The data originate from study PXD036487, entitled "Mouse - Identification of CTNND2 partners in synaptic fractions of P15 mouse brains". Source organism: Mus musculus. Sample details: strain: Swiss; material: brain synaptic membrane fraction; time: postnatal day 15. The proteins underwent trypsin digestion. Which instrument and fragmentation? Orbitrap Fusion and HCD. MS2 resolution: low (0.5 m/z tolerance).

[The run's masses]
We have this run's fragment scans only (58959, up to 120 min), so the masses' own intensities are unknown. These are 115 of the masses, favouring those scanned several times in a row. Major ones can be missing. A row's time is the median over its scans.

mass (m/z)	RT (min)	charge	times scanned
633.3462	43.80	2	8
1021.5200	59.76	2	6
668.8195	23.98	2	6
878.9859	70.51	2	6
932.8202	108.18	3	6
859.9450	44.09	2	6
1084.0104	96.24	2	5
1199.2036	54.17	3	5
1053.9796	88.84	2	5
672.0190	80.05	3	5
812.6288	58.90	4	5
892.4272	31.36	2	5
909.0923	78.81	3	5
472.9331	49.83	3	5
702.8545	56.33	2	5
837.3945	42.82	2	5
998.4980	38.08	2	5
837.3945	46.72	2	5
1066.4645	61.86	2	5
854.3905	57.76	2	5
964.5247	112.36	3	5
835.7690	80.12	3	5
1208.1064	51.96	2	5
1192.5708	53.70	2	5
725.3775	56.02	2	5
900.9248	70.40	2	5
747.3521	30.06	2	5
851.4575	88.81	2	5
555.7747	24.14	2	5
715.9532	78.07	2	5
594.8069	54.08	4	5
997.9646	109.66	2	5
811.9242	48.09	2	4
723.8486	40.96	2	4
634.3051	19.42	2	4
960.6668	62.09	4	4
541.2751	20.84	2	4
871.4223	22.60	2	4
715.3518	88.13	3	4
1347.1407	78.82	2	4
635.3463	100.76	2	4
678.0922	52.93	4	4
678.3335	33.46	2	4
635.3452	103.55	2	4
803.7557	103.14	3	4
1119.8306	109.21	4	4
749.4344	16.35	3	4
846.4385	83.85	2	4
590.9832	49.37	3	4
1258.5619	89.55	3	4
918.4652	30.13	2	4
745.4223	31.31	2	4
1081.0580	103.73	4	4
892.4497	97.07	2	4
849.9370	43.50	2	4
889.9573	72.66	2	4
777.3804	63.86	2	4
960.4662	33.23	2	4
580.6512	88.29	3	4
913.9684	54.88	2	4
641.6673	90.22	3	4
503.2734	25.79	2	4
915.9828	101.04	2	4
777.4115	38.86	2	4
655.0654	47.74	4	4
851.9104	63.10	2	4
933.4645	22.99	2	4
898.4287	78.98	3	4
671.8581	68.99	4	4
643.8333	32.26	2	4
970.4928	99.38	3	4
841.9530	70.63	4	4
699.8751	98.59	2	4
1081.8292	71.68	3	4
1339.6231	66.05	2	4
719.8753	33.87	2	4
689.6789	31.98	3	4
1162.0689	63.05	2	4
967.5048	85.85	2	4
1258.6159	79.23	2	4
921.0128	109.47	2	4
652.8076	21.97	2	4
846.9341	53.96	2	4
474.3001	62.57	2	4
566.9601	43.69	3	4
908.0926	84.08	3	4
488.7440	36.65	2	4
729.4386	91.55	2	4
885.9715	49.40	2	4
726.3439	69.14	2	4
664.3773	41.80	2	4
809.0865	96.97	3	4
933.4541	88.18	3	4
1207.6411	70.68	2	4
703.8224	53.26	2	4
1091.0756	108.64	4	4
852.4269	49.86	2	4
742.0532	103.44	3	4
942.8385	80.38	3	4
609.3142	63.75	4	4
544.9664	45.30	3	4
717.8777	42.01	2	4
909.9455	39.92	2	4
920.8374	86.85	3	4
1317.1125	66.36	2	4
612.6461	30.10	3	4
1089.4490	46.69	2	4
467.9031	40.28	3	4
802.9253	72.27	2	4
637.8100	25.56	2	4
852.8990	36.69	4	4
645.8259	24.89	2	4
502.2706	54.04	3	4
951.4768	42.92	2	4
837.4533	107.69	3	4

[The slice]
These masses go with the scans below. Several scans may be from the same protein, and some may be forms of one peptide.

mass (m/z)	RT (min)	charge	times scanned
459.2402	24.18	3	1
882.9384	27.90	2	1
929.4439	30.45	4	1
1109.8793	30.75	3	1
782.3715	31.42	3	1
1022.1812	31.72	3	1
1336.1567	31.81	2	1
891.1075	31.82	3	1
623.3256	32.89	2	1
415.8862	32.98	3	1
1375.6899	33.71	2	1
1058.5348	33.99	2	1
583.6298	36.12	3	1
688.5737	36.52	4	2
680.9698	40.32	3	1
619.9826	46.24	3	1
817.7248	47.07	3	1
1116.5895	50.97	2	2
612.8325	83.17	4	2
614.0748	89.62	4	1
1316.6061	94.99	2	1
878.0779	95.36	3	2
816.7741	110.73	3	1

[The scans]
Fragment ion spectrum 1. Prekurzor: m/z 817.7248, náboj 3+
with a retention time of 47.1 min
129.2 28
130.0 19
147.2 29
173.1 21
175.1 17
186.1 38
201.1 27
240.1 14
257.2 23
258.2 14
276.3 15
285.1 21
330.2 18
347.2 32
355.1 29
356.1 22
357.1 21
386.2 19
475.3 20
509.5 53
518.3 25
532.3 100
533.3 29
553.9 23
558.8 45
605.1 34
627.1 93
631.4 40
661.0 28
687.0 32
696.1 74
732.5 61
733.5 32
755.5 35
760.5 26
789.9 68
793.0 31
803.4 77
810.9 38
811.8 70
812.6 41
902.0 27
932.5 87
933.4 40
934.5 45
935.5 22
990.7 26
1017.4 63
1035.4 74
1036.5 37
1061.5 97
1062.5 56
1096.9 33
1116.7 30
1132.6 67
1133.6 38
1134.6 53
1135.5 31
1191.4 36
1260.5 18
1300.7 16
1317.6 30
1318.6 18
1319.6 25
Interpreted peaks: 147.2 (y(1)); 276.3 (y(2)); 347.2 (y(3)); 475.3 (y(4)); 532.3 (y(5)); 631.4 (y(6)); 732.5 (y(7)); 803.4 (y(8)); 932.5 (y(9)); 1061.5 (y(10)); 1132.6 (y(11)); 1260.5 (y(12)); 1317.6 (y(13)); 201.1 (b(2)); 934.5 (b(9)); 1035.4 (b(10)); 518.3 (b(10)^2+); 1134.6 (b(11)); 1191.4 (b(12)); 1319.6 (b(13)); 696.1 (b(14)^2+); 760.5 (b(15)^2+); 129.2 (y(1)-H2O); 330.2 (y(3)-NH3); 1017.4 (b(10)-H2O); 687.0 (b(14)-H2O^2+); 902.0 (b(18)-H2O^2+); 173.1 (a(2)); 811.8 (precursor-H2O^3+); 533.3 (y(5) isotope); 733.5 (y(7) isotope); 933.4 (y(9) isotope); 935.5 (b(9) isotope); 1036.5 (b(10) isotope); 1062.5 (y(10) isotope); 1133.6 (y(11) isotope); 1135.5 (b(11) isotope); 1318.6 (y(13) isotope)
Proposed sequence: VTVD[-18.0106]HAEEATVGQAEEATVGQAEK
Reliability: likely
Could also be: VTVDHAEE[-18.0106]ATVGQAEEATVGQAEK [long shot]; VTVDHAE[-18.0106]EATVGQAEEATVGQAEK [long shot]
These differ only in where the modification sits.
Protein: A-kinase anchor protein 5 (Akap5, D3YVF0)

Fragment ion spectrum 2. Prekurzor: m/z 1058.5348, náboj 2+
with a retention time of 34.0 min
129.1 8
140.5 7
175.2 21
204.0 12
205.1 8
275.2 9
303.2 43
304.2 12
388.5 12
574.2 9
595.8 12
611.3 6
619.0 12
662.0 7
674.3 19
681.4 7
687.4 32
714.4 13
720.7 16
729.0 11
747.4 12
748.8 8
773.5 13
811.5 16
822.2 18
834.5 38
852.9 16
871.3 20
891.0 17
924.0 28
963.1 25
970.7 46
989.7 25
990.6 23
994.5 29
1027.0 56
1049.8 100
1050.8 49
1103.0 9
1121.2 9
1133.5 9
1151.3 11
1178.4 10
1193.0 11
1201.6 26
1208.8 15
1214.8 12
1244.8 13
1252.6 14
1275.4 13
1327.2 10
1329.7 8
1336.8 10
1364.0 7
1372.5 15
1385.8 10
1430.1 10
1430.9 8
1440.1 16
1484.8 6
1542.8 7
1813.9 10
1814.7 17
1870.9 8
Interpreted peaks: 175.2 (y(1)); 303.2 (y(2)); 674.3 (y(6)); 773.5 (y(7)); 1542.8 (y(15)); 994.5 (y(20)^2+); 574.2 (b(6)); 687.4 (b(7)); 1201.6 (b(12)); 1813.9 (b(19)); 1049.8 (precursor-H2O^2+)
Proposed sequence: KSGETALGQAEEAAVGQADKR
Reliability: near certain
Could also be: none in contention
Protein: A-kinase anchor protein 5 (Akap5, D3YVF0)

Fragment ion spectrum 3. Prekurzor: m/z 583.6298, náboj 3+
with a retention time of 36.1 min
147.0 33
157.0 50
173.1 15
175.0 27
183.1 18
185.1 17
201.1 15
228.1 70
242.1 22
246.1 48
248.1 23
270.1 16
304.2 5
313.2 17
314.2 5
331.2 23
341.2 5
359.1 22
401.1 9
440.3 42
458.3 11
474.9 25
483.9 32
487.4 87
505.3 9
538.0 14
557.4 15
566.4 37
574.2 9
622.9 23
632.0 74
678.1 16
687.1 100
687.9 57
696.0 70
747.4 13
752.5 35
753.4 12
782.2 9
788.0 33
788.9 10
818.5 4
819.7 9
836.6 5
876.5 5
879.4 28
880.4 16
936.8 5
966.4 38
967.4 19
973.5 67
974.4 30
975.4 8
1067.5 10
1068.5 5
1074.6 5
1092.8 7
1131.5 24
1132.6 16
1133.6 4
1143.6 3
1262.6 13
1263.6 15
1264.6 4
Interpreted peaks: 147.0 (y(1)); 248.1 (y(2)); 505.3 (y(4)); 747.4 (y(6)); 876.5 (y(7)); 973.5 (y(8)); 487.4 (y(8)^2+); 1074.6 (y(9)); 538.0 (y(9)^2+); 1131.5 (y(10)); 566.4 (y(10)^2+); 1262.6 (y(11)); 632.0 (y(11)^2+); 696.0 (y(12)^2+); 752.5 (y(13)^2+); 788.0 (y(14)^2+); 175.0 (b(2)); 246.1 (b(3)); 687.1 (b(13)^2+); 557.4 (y(10)-H2O^2+); 157.0 (b(2)-H2O); 228.1 (b(3)-H2O); 341.2 (b(4)-H2O); 331.2 (a(4)); 359.1 (b(4) or y(3)-H2O); 622.9 (b(12)^2+ or y(11)-H2O^2+); 974.4 (y(8) isotope); 1132.6 (y(10) isotope)
Proposed sequence: SSAIQMGTPELEKETK
Reliability: near certain
Could also be: none in contention
Protein: A-kinase anchor protein 5 (Akap5, D3YVF0)

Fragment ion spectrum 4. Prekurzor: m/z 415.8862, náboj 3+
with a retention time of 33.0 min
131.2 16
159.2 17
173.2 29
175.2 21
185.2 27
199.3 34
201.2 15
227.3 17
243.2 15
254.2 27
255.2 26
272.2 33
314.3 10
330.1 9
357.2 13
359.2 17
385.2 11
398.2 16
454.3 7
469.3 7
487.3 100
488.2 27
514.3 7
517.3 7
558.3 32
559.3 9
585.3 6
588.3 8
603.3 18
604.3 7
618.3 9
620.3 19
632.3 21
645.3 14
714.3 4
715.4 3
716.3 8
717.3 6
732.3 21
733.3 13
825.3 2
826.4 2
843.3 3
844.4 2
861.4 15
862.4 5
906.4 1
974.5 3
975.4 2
Interpreted peaks: 175.2 (y(1)); 359.2 (y(3)); 487.3 (y(5)); 558.3 (y(6)); 645.3 (y(7)); 732.3 (y(8)); 861.4 (y(9)); 159.2 (b(2)); 385.2 (b(4)); 514.3 (b(5)); 398.2 (y(4)-H2O); 469.3 (y(5)-H2O); 314.3 (y(7)-H2O^2+); 714.3 (y(8)-H2O); 843.3 (y(9)-H2O); 131.2 (a(2)); 254.2 (b(3)-H2O or y(2)-H2O); 272.2 (y(2) or b(3)); 488.2 (y(5) isotope); 559.3 (y(6) isotope); 733.3 (y(8) isotope); 844.4 (y(9)-H2O isotope); 862.4 (y(9) isotope)
Proposed sequence: ASLLESSAAGSPR
Reliability: near certain
Could also be: none in contention
Protein: A-kinase anchor protein 5 (Akap5, D3YVF0)

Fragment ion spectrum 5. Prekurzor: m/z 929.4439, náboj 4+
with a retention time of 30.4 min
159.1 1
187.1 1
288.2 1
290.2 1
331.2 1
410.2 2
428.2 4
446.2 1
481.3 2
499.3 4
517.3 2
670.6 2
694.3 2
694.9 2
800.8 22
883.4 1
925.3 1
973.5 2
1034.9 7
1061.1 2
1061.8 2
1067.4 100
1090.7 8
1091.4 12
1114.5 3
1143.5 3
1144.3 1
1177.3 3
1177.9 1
Interpreted peaks: 290.2 (y(2)); 1090.7 (y(31)^3+); 1114.5 (y(32)^3+); 1143.5 (y(33)^3+); 1177.3 (y(34)^3+); 187.1 (b(2)); 288.2 (b(3)); 446.2 (b(5)); 517.3 (b(6)); 1067.4 (b(12)); 428.2 (b(5)-H2O); 499.3 (b(6)-H2O)
Proposed sequence: SVTSAAPPSPATTHQHSLEEPSN[+0.9840]GIRESAPSGKDDR
Reliability: long shot
Could also be: none in contention
Protein: A-kinase anchor protein 5 (Akap5, D3YVF0), if the peptide is right

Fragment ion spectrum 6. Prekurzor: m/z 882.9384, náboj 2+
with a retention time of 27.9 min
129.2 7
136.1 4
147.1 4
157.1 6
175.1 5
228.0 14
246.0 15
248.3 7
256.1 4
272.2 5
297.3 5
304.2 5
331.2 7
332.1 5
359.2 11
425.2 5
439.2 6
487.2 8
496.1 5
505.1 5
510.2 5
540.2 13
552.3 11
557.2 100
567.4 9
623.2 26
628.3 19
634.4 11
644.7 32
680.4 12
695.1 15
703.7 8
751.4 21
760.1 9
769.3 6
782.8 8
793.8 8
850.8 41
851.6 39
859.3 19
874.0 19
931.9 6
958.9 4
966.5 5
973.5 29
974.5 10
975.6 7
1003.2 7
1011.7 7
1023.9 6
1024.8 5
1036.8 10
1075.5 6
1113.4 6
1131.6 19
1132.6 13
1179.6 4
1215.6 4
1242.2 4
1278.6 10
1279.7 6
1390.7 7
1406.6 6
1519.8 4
Compared with scan 3, the neutral mass is about 15.99 Da heavier. The peaks in common include that scan's b(2), b(3), y(2), y(4) and y(8). Moved by the same mass: that scan's y(11) to 1278.6.
Interpreted peaks: 248.3 (y(2)); 505.1 (y(4)); 973.5 (y(8)); 1278.6 (y(11)); 1406.6 (y(12)); 1519.8 (y(13)); 175.1 (b(2)); 246.0 (b(3)); 359.2 (b(4)); 129.2 (y(1)-H2O); 557.2 (y(10)-H2O^2+); 157.1 (b(2)-H2O); 228.0 (b(3)-H2O); 331.2 (a(4)); 634.4 (y(5) or b(6)); 695.1 (b(13)^2+ or y(12)-H2O^2+); 1131.6 (y(10) or b(11)); 874.0 (precursor-H2O^2+); 974.5 (y(8) isotope); 1279.7 (y(11) isotope)
Proposed sequence: SSAIQM[+15.9949]GTPELEKETK
Reliability: near certain
Could also be: none in contention
Protein: A-kinase anchor protein 5 (Akap5, D3YVF0)

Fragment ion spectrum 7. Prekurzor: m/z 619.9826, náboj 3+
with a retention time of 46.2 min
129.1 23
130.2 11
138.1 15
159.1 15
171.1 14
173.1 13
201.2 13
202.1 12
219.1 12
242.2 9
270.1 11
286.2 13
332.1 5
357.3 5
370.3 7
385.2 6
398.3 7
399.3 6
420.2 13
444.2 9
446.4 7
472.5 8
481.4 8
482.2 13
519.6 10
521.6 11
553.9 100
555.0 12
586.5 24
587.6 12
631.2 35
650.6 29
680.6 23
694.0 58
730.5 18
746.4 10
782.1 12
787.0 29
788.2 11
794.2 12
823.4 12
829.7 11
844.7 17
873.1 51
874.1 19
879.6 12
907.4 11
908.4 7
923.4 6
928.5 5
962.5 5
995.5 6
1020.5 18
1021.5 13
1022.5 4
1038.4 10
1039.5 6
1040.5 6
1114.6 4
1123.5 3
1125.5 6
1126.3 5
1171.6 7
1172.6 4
Interpreted peaks: 631.2 (y(7)); 746.4 (y(8)); 1171.6 (y(12)); 586.5 (y(12)^2+); 650.6 (y(14)^2+); 694.0 (y(15)^2+); 787.0 (y(16)^2+); 844.7 (y(17)^2+); 873.1 (y(18)^2+); 171.1 (b(2)); 286.2 (b(3)); 129.1 (y(1)-H2O); 444.2 (a(4)); 159.1 (immonium W); 1172.6 (y(12) isotope)
Proposed sequence: LGDWSGAPSLKDPGATGTK
Reliability: near certain
Could also be: none in contention
Protein: KICSTOR complex protein SZT2 (Szt2, A2A9C3)

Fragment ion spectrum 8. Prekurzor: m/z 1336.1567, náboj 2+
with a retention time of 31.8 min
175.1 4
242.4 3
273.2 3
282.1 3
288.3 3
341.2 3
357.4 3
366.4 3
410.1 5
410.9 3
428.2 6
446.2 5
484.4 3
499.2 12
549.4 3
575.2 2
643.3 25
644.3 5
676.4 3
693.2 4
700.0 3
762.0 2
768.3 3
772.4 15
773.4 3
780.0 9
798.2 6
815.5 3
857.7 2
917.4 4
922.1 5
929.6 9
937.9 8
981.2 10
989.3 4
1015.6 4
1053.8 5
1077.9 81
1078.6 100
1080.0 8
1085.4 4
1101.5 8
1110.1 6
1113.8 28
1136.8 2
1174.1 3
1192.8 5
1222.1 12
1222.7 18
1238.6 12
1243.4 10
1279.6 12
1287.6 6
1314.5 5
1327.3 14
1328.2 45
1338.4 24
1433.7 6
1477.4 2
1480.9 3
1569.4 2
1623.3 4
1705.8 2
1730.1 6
Interpreted peaks: 175.1 (y(1)); 643.3 (y(6)); 772.4 (y(7)); 1101.5 (y(10)); 1238.6 (y(11)); 1705.8 (y(15)); 981.2 (y(18)^2+); 1077.9 (y(20)^2+); 1113.8 (y(21)^2+); 1243.4 (y(24)^2+); 446.2 (b(5)); 798.2 (b(9)); 1433.7 (b(15)); 428.2 (b(5)-H2O); 499.2 (b(6)-H2O); 693.2 (b(8)-H2O); 1287.6 (b(14)-H2O); 1327.3 (precursor-H2O^2+); 644.3 (y(6) isotope); 773.4 (y(7) isotope)
Proposed sequence: SVTSAAPPSPATTHQHSLEEPSNGIR
Reliability: near certain
Could also be: none in contention
Protein: A-kinase anchor protein 5 (Akap5, D3YVF0)

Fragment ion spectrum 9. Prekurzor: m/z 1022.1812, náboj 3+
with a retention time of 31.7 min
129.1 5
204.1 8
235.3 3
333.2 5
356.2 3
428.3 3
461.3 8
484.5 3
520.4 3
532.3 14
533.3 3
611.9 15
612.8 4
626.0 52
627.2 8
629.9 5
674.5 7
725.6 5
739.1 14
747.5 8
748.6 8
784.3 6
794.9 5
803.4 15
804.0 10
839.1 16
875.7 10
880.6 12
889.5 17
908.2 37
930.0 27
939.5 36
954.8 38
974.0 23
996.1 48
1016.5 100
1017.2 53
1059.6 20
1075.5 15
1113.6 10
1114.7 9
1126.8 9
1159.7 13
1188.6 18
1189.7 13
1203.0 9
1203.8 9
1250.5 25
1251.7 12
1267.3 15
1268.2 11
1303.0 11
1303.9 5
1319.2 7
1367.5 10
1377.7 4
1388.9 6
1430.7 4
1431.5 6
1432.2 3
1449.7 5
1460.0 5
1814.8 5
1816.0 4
Interpreted peaks: 204.1 (y(2)); 333.2 (y(3)); 461.3 (y(4)); 532.3 (y(5)); 747.5 (y(7)); 1075.5 (y(10)); 1188.6 (y(11)); 1388.9 (y(13)); 1814.8 (y(17)); 908.2 (y(17)^2+); 1126.8 (y(22)^2+); 1319.2 (y(26)^2+); 428.3 (b(4)); 1113.6 (b(12)); 1250.5 (b(13)); 626.0 (b(13)^2+); 674.5 (b(14)^2+); 739.1 (b(15)^2+); 803.4 (b(16)^2+); 839.1 (b(17)^2+); 889.5 (b(18)^2+); 1059.6 (b(21)^2+); 1159.7 (b(23)^2+); 1203.0 (b(24)^2+); 1267.3 (b(25)^2+); 1303.0 (b(26)^2+); 1431.5 (b(28)^2+); 954.8 (b(28)^3+); 880.6 (b(18)-H2O^2+); 930.0 (b(19)-H2O^2+); 1016.5 (precursor-H2O^3+); 533.3 (y(5) isotope); 1189.7 (y(11) isotope); 1816.0 (y(17) isotope)
Proposed sequence: RALSQAGEATAGHPEEATVIQAESQAKEGK
Reliability: near certain
Could also be: none in contention
Protein: A-kinase anchor protein 5 (Akap5, D3YVF0)

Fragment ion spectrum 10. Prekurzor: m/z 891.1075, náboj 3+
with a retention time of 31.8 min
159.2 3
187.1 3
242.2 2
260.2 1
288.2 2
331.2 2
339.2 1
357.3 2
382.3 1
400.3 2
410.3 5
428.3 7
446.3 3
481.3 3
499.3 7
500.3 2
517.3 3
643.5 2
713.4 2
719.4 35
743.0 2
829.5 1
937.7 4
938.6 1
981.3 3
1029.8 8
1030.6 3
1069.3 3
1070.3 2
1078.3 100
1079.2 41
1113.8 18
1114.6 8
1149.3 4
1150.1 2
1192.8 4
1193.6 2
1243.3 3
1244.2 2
Same neutral mass as scan 8, at another charge and at about the same time. Recurring here: that scan's b(5), y(18)^2+, y(20)^2+, y(21)^2+ and y(24)^2+.
Interpreted peaks: 937.7 (y(17)^2+); 981.3 (y(18)^2+); 1029.8 (y(19)^2+); 1078.3 (y(20)^2+); 719.4 (y(20)^3+); 1113.8 (y(21)^2+); 1149.3 (y(22)^2+); 1243.3 (y(24)^2+); 187.1 (b(2)); 446.3 (b(5)); 517.3 (b(6)); 428.3 (b(5)-H2O); 499.3 (b(6)-H2O); 159.2 (a(2)); 500.3 (b(6)-H2O isotope)
Proposed sequence: SVTSAAPPSPATTHQHSLEEPSNGIR
Reliability: very likely
Could also be: none in contention
Protein: A-kinase anchor protein 5 (Akap5, D3YVF0)

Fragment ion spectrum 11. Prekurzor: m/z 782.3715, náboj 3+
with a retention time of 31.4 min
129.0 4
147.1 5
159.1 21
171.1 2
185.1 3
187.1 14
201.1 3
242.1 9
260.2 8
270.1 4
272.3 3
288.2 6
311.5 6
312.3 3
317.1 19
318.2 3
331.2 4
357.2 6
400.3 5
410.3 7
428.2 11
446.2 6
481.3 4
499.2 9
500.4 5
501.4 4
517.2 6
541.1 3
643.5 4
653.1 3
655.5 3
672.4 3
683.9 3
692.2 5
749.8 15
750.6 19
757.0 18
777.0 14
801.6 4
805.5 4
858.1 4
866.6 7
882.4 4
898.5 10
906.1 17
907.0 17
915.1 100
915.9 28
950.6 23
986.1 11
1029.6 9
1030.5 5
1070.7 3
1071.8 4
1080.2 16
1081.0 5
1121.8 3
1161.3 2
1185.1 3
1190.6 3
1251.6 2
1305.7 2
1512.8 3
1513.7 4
Relative to scan 8, this peptide measures about 326.21 Da lighter. Shifted by that mass, divided by the ion's charge: that scan's y(6) to 317.1 (y(3) here), y(20)^2+ to 915.1 (y(17)^2+ here), y(24)^2+ to 1080.2 (y(21)^2+ here).
Interpreted peaks: 317.1 (y(3)); 866.6 (y(16)^2+); 915.1 (y(17)^2+); 986.1 (y(19)^2+); 1029.6 (y(20)^2+); 1080.2 (y(21)^2+); 187.1 (b(2)); 288.2 (b(3)); 517.2 (b(6)); 1305.7 (b(14)); 906.1 (y(17)-H2O^2+); 270.1 (b(3)-H2O); 357.2 (b(4)-H2O); 499.2 (b(6)-H2O); 159.1 (a(2)); 260.2 (a(3)); 428.2 (b(5)-H2O or y(4)-H2O); 950.6 (y(18)^2+ or b(19)^2+)
Proposed sequence: SVTSAAPPSPATTHQHSLEEPSN
Reliability: very likely
Could also be: none in contention
Protein: A-kinase anchor protein 5 (Akap5, D3YVF0)

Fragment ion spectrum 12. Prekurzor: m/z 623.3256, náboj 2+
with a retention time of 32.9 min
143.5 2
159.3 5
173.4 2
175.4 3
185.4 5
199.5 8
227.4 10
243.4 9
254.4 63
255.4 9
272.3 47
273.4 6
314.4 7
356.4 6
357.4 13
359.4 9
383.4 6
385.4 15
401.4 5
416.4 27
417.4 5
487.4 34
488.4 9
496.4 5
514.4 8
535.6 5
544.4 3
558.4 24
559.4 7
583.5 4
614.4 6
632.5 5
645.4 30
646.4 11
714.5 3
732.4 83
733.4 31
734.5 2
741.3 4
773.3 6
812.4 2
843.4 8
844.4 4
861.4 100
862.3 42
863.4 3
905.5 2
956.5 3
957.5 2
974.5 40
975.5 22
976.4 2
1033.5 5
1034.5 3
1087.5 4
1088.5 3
The same neutral mass as scan 4, at another charge and at about the same time. Recurring here: scan 4's b(5), y(1), y(3), y(5), y(6), y(7), y(8) and y(9).
Interpreted peaks: 175.4 (y(1)); 359.4 (y(3)); 416.4 (y(4)); 487.4 (y(5)); 558.4 (y(6)); 645.4 (y(7)); 732.4 (y(8)); 861.4 (y(9)); 1087.5 (y(11)); 544.4 (y(11)^2+); 159.3 (b(2)); 385.4 (b(4)); 514.4 (b(5)); 714.5 (y(8)-H2O); 843.4 (y(9)-H2O); 496.4 (b(5)-H2O); 583.5 (b(6)-H2O); 741.3 (b(8)-H2O); 812.4 (b(9)-H2O); 357.4 (a(4)); 254.4 (y(2)-H2O or b(3)-H2O); 272.3 (y(2) or b(3)); 974.5 (y(10) or b(11)); 614.4 (precursor-H2O^2+); 417.4 (y(4) isotope); 488.4 (y(5) isotope); 559.4 (y(6) isotope); 646.4 (y(7) isotope); 733.4 (y(8) isotope); 862.3 (y(9) isotope); 1088.5 (y(11) isotope)
Proposed sequence: ASLLESSAAGSPR
Reliability: near certain
Could also be: none in contention
Protein: A-kinase anchor protein 5 (Akap5, D3YVF0)

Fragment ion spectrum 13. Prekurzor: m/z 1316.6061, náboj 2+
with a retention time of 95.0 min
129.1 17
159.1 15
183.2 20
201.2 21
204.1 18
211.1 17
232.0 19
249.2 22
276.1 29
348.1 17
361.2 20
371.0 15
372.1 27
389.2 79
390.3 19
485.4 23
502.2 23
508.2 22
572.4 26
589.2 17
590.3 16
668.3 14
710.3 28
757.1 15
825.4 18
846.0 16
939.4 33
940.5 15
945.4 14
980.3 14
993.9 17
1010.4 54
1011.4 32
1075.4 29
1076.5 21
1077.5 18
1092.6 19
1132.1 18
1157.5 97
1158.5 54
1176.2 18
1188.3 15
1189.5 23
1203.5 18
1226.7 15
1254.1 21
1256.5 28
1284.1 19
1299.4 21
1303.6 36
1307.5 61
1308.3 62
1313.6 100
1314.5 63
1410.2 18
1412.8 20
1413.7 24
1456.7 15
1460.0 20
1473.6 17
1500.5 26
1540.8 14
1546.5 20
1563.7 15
Interpreted peaks: 232.0 (y(2)); 508.2 (y(4)); 710.3 (y(6)); 825.4 (y(7)); 939.4 (y(8)); 1010.4 (y(9)); 1157.5 (y(10)); 1256.5 (y(11)); 1313.6 (y(12)); 1540.8 (y(14)); 276.1 (b(2)); 389.2 (b(3)); 502.2 (b(4)); 589.2 (b(5)); 1092.6 (b(9)); 372.1 (b(3)-NH3); 485.4 (b(4)-NH3); 572.4 (b(5)-NH3); 945.4 (b(8)-H2O); 1203.5 (b(10)-NH3); 361.2 (y(3) or a(3)); 1307.5 (precursor-H2O^2+); 390.3 (b(3) isotope); 940.5 (y(8) isotope); 1011.4 (y(9) isotope); 1158.5 (y(10) isotope); 1314.5 (y(12) isotope)
Proposed sequence: QFLISMENEQVGVFANDSDFEGR
Reliability: near certain
Could also be: none in contention
Protein: A-kinase anchor protein 5 (Akap5, D3YVF0)

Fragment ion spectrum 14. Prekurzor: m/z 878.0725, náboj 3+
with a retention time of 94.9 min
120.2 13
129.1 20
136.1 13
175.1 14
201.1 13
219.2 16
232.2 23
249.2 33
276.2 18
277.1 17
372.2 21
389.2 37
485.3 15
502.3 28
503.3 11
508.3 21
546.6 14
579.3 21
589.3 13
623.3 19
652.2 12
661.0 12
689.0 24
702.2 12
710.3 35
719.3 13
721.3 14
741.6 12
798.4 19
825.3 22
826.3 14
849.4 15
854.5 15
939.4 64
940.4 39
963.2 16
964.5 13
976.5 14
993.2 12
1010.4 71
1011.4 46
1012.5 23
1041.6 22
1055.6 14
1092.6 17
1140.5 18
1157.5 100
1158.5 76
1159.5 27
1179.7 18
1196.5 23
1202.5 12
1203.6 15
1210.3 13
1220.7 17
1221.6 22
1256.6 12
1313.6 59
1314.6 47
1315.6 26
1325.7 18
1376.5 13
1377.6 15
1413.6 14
The same neutral mass as scan 13, at another charge and at about the same time. Recurring here: scan 13's y(4), y(6), y(7), y(8), y(9), y(10), y(11) and y(12).
Interpreted peaks: 175.1 (y(1)); 232.2 (y(2)); 508.3 (y(4)); 623.3 (y(5)); 710.3 (y(6)); 825.3 (y(7)); 939.4 (y(8)); 1010.4 (y(9)); 1157.5 (y(10)); 579.3 (y(10)^2+); 1256.6 (y(11)); 1313.6 (y(12)); 276.2 (b(2)); 389.2 (b(3)); 502.3 (b(4)); 589.3 (b(5)); 849.4 (b(7)); 1092.6 (b(9)); 1376.5 (b(12)); 689.0 (b(12)^2+); 1140.5 (y(10)-NH3); 372.2 (b(3)-NH3); 485.3 (b(4)-NH3); 1202.5 (b(10)-H2O); 1203.6 (b(10)-NH3); 1220.7 (b(22)-H2O^2+ or b(10)); 503.3 (b(4) isotope); 826.3 (y(7) isotope); 940.4 (y(8) isotope); 1011.4 (y(9) isotope); 1158.5 (y(10) isotope); 1314.6 (y(12) isotope)
Proposed sequence: QFLISMENEQVGVFANDSDFEGR
Reliability: near certain
Could also be: none in contention
Protein: A-kinase anchor protein 5 (Akap5, D3YVF0)

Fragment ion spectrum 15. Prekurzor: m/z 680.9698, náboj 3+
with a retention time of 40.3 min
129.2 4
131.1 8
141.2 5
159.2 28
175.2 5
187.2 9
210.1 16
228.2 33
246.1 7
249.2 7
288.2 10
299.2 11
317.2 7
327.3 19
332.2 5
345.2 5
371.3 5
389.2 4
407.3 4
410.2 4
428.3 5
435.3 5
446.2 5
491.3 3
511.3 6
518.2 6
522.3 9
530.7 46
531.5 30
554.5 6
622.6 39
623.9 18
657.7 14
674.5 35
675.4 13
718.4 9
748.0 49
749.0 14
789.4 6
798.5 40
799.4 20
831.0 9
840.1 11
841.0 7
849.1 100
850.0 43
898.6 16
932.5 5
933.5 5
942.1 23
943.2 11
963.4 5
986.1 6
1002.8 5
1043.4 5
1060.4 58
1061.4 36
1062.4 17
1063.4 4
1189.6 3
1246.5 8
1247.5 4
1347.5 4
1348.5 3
Interpreted peaks: none
Proposed sequence: unassigned

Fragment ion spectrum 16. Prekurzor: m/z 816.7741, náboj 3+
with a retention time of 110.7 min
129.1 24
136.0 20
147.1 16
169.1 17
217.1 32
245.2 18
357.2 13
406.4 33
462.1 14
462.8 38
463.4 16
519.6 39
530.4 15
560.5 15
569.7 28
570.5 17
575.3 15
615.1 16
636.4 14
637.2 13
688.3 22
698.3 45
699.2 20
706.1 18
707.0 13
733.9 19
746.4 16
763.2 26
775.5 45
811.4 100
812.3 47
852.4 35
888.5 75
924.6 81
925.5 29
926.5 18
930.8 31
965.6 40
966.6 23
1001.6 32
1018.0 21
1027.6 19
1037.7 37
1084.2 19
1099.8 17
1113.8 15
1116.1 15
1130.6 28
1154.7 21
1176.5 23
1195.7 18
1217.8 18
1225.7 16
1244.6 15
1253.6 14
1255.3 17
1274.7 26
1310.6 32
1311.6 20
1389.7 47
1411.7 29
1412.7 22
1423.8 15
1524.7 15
Interpreted peaks: 147.1 (y(1)); 245.2 (y(4)^2+); 636.4 (y(5)); 852.4 (y(7)); 965.6 (y(8)); 1195.7 (y(10)); 1310.6 (y(11)); 1411.7 (y(12)); 1524.7 (y(13)); 763.2 (y(13)^2+); 698.3 (b(6)); 811.4 (b(7)); 406.4 (b(7)^2+); 924.6 (b(8)); 462.8 (b(8)^2+); 1037.7 (b(9)); 519.6 (b(9)^2+); 569.7 (b(10)^2+); 1253.6 (b(11)); 357.2 (y(3)-NH3); 129.1 (a(1) or y(1)-H2O); 699.2 (b(6) isotope); 812.3 (b(7) isotope); 925.5 (b(8) isotope); 966.6 (y(8) isotope); 1311.6 (y(11) isotope); 1412.7 (y(12) isotope)
Proposed sequence: RMEPIAIIITDTEISEFDVKK
Reliability: near certain
Could also be: none in contention
Protein: A-kinase anchor protein 5 (Akap5, D3YVF0)

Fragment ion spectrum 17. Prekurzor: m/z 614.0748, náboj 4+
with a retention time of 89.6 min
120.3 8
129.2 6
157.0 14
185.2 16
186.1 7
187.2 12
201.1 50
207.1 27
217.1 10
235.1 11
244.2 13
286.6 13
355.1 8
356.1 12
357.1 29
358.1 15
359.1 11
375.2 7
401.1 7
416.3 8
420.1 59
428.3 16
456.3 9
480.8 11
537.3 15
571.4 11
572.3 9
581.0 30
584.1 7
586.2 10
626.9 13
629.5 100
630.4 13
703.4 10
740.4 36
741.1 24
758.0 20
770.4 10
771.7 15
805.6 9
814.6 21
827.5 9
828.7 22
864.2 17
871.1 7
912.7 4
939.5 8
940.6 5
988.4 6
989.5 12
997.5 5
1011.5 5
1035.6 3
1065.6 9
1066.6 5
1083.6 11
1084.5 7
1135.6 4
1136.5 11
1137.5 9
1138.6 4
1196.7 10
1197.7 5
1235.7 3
Interpreted peaks: 428.3 (y(3)); 286.6 (y(5)^2+); 416.3 (y(8)^2+); 480.8 (y(9)^2+); 581.0 (y(11)^2+); 629.5 (y(12)^2+); 420.1 (y(12)^3+); 758.0 (y(15)^2+); 814.6 (y(16)^2+); 871.1 (y(17)^2+); 626.9 (y(18)^3+); 740.4 (y(21)^3+); 235.1 (b(2)); 357.1 (b(6)^2+); 1083.6 (b(10)); 1196.7 (b(11)); 157.0 (y(1)-H2O); 805.6 (y(16)-H2O^2+); 217.1 (b(2)-H2O); 1065.6 (b(10)-H2O); 207.1 (a(2)); 537.3 (y(10)^2+ or y(16)-H2O^3+); 120.3 (immonium F); 1066.6 (b(10)-H2O isotope); 1084.5 (b(10) isotope); 1197.7 (b(11) isotope)
Proposed sequence: SFLLDHLLSGLPSLESGDSGRPR
Reliability: near certain
Could also be: none in contention
Protein: RING finger protein 112 (Rnf112, Q96DY5)

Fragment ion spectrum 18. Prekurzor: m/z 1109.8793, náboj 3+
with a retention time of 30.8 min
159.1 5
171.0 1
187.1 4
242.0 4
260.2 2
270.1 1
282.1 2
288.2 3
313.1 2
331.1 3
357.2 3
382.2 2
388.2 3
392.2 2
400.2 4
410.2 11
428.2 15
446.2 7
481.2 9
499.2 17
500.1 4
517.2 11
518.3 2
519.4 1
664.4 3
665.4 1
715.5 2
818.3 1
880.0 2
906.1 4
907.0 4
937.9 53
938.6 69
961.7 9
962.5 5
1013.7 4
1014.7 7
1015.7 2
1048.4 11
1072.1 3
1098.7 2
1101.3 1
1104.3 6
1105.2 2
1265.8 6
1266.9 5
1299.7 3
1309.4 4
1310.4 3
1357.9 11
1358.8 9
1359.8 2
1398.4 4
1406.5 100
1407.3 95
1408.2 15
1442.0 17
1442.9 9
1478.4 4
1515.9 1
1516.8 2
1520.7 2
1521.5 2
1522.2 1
Compared with scan 10, this peptide measures about 656.32 Da heavier. Recurring here: that scan's b(5) and b(6). Moved by the same mass, divided by the ion's charge: scan 10's y(17)^2+ to 1265.8 (y(24)^2+ here), y(18)^2+ to 1309.4 (y(25)^2+ here), y(19)^2+ to 1357.9 (y(26)^2+ here), y(20)^2+ to 1406.5 (y(27)^2+ here), y(20)^3+ to 937.9 (y(27)^3+ here).
Interpreted peaks: 388.2 (y(4)); 1299.7 (y(13)); 1265.8 (y(24)^2+); 1309.4 (y(25)^2+); 1357.9 (y(26)^2+); 1406.5 (y(27)^2+); 937.9 (y(27)^3+); 1442.0 (y(28)^2+); 961.7 (y(28)^3+); 288.2 (b(3)); 446.2 (b(5)); 517.2 (b(6)); 357.2 (b(4)-H2O); 428.2 (b(5)-H2O); 499.2 (b(6)-H2O); 159.1 (a(2)); 500.1 (b(6)-H2O isotope); 518.3 (b(6) isotope)
Proposed sequence: SVTSAAPPSPATTHQHSLEEPSNGIRESAPSGK
Reliability: very likely
Could also be: none in contention
Protein: A-kinase anchor protein 5 (Akap5, D3YVF0)

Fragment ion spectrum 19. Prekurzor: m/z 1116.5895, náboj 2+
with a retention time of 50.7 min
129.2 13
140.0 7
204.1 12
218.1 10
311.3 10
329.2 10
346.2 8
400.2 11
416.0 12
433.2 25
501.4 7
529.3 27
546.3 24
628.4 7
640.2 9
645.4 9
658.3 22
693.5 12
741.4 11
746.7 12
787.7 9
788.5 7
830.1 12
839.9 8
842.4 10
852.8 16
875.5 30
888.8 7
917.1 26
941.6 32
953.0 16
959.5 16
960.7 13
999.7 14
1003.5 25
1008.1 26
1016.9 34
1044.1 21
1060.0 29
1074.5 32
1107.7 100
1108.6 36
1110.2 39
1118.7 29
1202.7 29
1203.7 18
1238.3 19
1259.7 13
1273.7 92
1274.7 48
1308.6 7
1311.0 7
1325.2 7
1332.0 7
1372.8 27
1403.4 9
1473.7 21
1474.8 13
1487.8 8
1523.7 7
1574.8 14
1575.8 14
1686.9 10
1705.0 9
Interpreted peaks: 218.1 (y(2)); 346.2 (y(3)); 433.2 (y(4)); 546.3 (y(5)); 645.4 (y(6)); 875.5 (y(8)); 1003.5 (y(9)); 1074.5 (y(10)); 1202.7 (y(11)); 1273.7 (y(12)); 1372.8 (y(13)); 1473.7 (y(14)); 1574.8 (y(15)); 852.8 (y(16)^2+); 917.1 (y(17)^2+); 1016.9 (y(19)^2+); 1060.0 (y(20)^2+); 329.2 (b(3)); 400.2 (b(4)); 658.3 (b(6)); 959.5 (b(9)); 129.2 (y(1)-H2O); 311.3 (b(3)-H2O); 640.2 (b(6)-H2O); 741.4 (b(7)-H2O); 842.4 (b(8)-H2O); 941.6 (b(9)-H2O); 501.4 (a(5)); 529.3 (b(5) or y(5)-NH3); 1686.9 (b(16) or y(16)-NH3); 1107.7 (precursor-H2O^2+); 1203.7 (y(11) isotope); 1274.7 (y(12) isotope); 1474.8 (y(14) isotope); 1575.8 (y(15) isotope)
Proposed sequence: LSQAEETTVAQAKETVLSQAK
Reliability: near certain
Could also be: none in contention
Protein: A-kinase anchor protein 5 (Akap5, D3YVF0)

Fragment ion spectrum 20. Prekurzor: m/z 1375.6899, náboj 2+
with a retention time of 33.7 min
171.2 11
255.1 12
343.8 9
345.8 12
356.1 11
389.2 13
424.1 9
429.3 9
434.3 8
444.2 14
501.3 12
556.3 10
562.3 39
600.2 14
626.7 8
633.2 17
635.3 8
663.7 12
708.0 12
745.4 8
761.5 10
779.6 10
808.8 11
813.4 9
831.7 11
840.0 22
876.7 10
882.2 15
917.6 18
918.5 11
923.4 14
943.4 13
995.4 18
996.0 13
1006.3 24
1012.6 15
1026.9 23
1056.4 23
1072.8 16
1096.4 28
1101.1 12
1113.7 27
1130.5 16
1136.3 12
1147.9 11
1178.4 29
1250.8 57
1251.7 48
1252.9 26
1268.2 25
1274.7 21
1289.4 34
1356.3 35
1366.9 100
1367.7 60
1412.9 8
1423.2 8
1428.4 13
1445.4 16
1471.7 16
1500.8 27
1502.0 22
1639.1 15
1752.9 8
Against scan 9, the neutral mass is about 314.16 Da lighter. Recurring here: scan 9's b(12) and b(13). Moved by the same mass: scan 9's y(10) to 761.5 (y(7) here), y(17) to 1500.8 (y(14) here).
Interpreted peaks: 562.3 (y(5)); 633.2 (y(6)); 761.5 (y(7)); 1274.7 (y(12)); 1500.8 (y(14)); 556.3 (b(5)); 813.4 (b(8)); 1113.7 (b(12)); 1250.8 (b(13)); 1096.4 (b(12)-NH3); 1366.9 (precursor-H2O^2+); 1367.7 (precursor-NH3^2+); 1251.7 (b(13) isotope); 1502.0 (y(14) isotope)
Proposed sequence: RALSQAGEATAGHPEEATVIQAESQAK
Reliability: very likely
Could also be: none in contention
Protein: A-kinase anchor protein 5 (Akap5, D3YVF0)

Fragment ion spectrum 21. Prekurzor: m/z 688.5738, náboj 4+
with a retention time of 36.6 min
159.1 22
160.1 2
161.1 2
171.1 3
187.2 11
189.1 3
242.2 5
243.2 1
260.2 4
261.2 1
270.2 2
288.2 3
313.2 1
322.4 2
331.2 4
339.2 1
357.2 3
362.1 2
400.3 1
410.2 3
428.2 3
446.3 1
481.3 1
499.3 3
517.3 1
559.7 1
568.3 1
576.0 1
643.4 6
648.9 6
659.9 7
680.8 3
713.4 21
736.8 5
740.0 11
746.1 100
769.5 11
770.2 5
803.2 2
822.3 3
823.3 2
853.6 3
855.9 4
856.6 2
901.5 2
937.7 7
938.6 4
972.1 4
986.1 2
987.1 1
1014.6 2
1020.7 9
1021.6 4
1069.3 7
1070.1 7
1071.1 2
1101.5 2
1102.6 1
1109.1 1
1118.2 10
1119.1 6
Against scan 10, the neutral mass is about 79.97 Da heavier. Recurring here: scan 10's b(2) and y(17)^2+. Shifted by that mass, divided by the ion's charge: that scan's y(20)^2+ to 1118.2, y(20)^3+ to 746.1.
Interpreted peaks: 643.4 (y(6)); 322.4 (y(6)^2+); 901.5 (y(8)); 853.6 (y(15)^2+); 937.7 (y(17)^2+); 1118.2 (y(20)^2+); 746.1 (y(20)^3+); 769.5 (y(21)^3+); 187.2 (b(2)); 972.1 (y(18)-H3PO4^2+); 357.2 (b(4)-H2O); 428.2 (b(5)-H2O); 499.3 (b(6)-H2O); 159.1 (a(2)); 260.2 (a(3)); 713.4 (y(19)^3+ or y(20)-H3PO4^3+); 1020.7 (y(19)-H3PO4^2+ or y(18)^2+)
Proposed sequence: SVTSAAPPS[+79.9663]PATTHQHSLEEPSNGIR
Reliability: very likely
Could also be: none in contention
Protein: A-kinase anchor protein 5 (Akap5, D3YVF0)

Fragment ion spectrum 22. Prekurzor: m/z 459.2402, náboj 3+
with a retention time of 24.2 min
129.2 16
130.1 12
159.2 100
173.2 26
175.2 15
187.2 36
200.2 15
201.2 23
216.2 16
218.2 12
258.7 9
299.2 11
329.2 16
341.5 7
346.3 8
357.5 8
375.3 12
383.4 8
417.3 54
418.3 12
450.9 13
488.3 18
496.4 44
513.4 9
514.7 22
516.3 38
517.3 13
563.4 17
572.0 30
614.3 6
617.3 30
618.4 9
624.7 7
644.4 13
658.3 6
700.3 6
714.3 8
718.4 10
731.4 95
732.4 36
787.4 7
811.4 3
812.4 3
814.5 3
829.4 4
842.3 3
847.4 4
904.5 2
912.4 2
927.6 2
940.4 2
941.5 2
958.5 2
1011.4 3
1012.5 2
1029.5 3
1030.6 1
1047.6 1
Relative to scan 19, the neutral mass is about 856.47 Da lighter. The peaks in common include scan 19's b(3), b(6), y(2) and y(3). Moved by the same mass: that scan's y(12) to 417.3 (y(4) here), y(13) to 516.3 (y(5) here), y(14) to 617.3 (y(6) here), y(15) to 718.4 (y(7) here).
Interpreted peaks: 218.2 (y(2)); 346.3 (y(3)); 417.3 (y(4)); 516.3 (y(5)); 258.7 (y(5)^2+); 617.3 (y(6)); 718.4 (y(7)); 847.4 (y(8)); 1047.6 (y(10)); 201.2 (b(2)); 329.2 (b(3)); 658.3 (b(6)); 129.2 (y(1)-H2O); 200.2 (y(2)-H2O); 700.3 (y(7)-H2O); 829.4 (y(8)-H2O); 1029.5 (y(10)-H2O); 842.3 (b(8)-H2O); 173.2 (a(2)); 418.3 (y(4) isotope); 517.3 (y(5) isotope); 618.4 (y(6) isotope)
Proposed sequence: LSQAEETTVAQAK
Reliability: near certain
Could also be: none in contention
Protein: A-kinase anchor protein 5 (Akap5, D3YVF0)

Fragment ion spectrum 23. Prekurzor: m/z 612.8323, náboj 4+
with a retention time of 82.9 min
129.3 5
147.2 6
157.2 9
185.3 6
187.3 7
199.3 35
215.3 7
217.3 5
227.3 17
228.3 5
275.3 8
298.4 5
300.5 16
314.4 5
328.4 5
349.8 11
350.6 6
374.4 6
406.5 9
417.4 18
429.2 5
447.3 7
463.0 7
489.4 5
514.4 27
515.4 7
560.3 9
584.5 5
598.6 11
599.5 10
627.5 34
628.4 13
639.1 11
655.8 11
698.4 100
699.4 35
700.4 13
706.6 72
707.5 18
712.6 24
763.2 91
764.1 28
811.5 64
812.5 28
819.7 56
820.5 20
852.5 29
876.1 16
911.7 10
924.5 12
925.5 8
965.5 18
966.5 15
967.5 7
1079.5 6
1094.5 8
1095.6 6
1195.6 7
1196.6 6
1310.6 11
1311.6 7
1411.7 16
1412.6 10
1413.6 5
The same neutral mass as scan 16, in a different charge state, but 28 min earlier. The peaks in common include scan 16's b(8)^2+, y(1), y(7), y(8), y(10), y(11), y(12) and y(13)^2+.
Interpreted peaks: 147.2 (y(1)); 275.3 (y(2)); 374.4 (y(3)); 489.4 (y(4)); 852.5 (y(7)); 965.5 (y(8)); 1094.5 (y(9)); 1195.6 (y(10)); 598.6 (y(10)^2+); 1310.6 (y(11)); 655.8 (y(11)^2+); 1411.7 (y(12)); 706.6 (y(12)^2+); 763.2 (y(13)^2+); 819.7 (y(14)^2+); 876.1 (y(15)^2+); 584.5 (y(15)^3+); 911.7 (y(16)^2+); 417.4 (b(3)); 514.4 (b(4)); 314.4 (b(5)^2+); 698.4 (b(6)); 349.8 (b(6)^2+); 811.5 (b(7)); 406.5 (b(7)^2+); 924.5 (b(8)); 463.0 (b(8)^2+); 627.5 (b(11)^2+); 515.4 (b(4) isotope); 699.4 (b(6) isotope); 812.5 (b(7) isotope); 925.5 (b(8) isotope); 1095.6 (y(9) isotope); 1196.6 (y(10) isotope); 1311.6 (y(11) isotope); 1412.6 (y(12) isotope)
Proposed sequence: RMEPIAIIITDTEISEFDVKK
Reliability: near certain
Could also be: none in contention
Protein: A-kinase anchor protein 5 (Akap5, D3YVF0)

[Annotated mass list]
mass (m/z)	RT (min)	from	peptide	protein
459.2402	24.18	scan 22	LSQAEETTVAQAK	Akap5
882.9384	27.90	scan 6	SSAIQM[+15.9949]GTPELEKETK	Akap5
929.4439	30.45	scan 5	SVTSAAPPSPATTHQHSLEEPSN[+0.9840]GIRESAPSGKDDR (only a guess)	Akap5, if the peptide is right
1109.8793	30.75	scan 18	SVTSAAPPSPATTHQHSLEEPSNGIRESAPSGK	Akap5
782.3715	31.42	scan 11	SVTSAAPPSPATTHQHSLEEPSN	Akap5
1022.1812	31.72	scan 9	RALSQAGEATAGHPEEATVIQAESQAKEGK	Akap5
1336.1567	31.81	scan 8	SVTSAAPPSPATTHQHSLEEPSNGIR	Akap5
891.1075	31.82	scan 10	SVTSAAPPSPATTHQHSLEEPSNGIR	Akap5
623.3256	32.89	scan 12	ASLLESSAAGSPR	Akap5
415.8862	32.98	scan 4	ASLLESSAAGSPR	Akap5
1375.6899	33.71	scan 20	RALSQAGEATAGHPEEATVIQAESQAK	Akap5
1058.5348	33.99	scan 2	KSGETALGQAEEAAVGQADKR	Akap5
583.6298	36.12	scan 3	SSAIQMGTPELEKETK	Akap5
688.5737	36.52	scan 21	SVTSAAPPS[+79.9663]PATTHQHSLEEPSNGIR	Akap5
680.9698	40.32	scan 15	no label	-
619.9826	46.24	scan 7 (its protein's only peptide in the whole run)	LGDWSGAPSLKDPGATGTK	Szt2 (rests on one peptide)
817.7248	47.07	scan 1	VTVD[-18.0106]HAEEATVGQAEEATVGQAEK (site uncertain)	Akap5
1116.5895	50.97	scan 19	LSQAEETTVAQAKETVLSQAK	Akap5
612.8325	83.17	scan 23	RMEPIAIIITDTEISEFDVKK	Akap5
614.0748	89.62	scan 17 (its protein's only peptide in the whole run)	SFLLDHLLSGLPSLESGDSGRPR	Rnf112 (rests on one peptide)
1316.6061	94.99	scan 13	QFLISMENEQVGVFANDSDFEGR	Akap5
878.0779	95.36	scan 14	QFLISMENEQVGVFANDSDFEGR	Akap5
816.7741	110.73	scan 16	RMEPIAIIITDTEISEFDVKK	Akap5

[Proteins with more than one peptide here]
- Scans 1, 2, 3, 4, 6, 8, 9, 10, 11, 12, 13, 14, 16, 18, 19, 20, 21, 22 and 23: 13 peptides of A-kinase anchor protein 5 (Akap5, D3YVF0). These scans cover residues 213-228, 241-286, 298-368, 539-562, 652-672 and 679-701 of its 745 residues. Scan 5 may belong here too.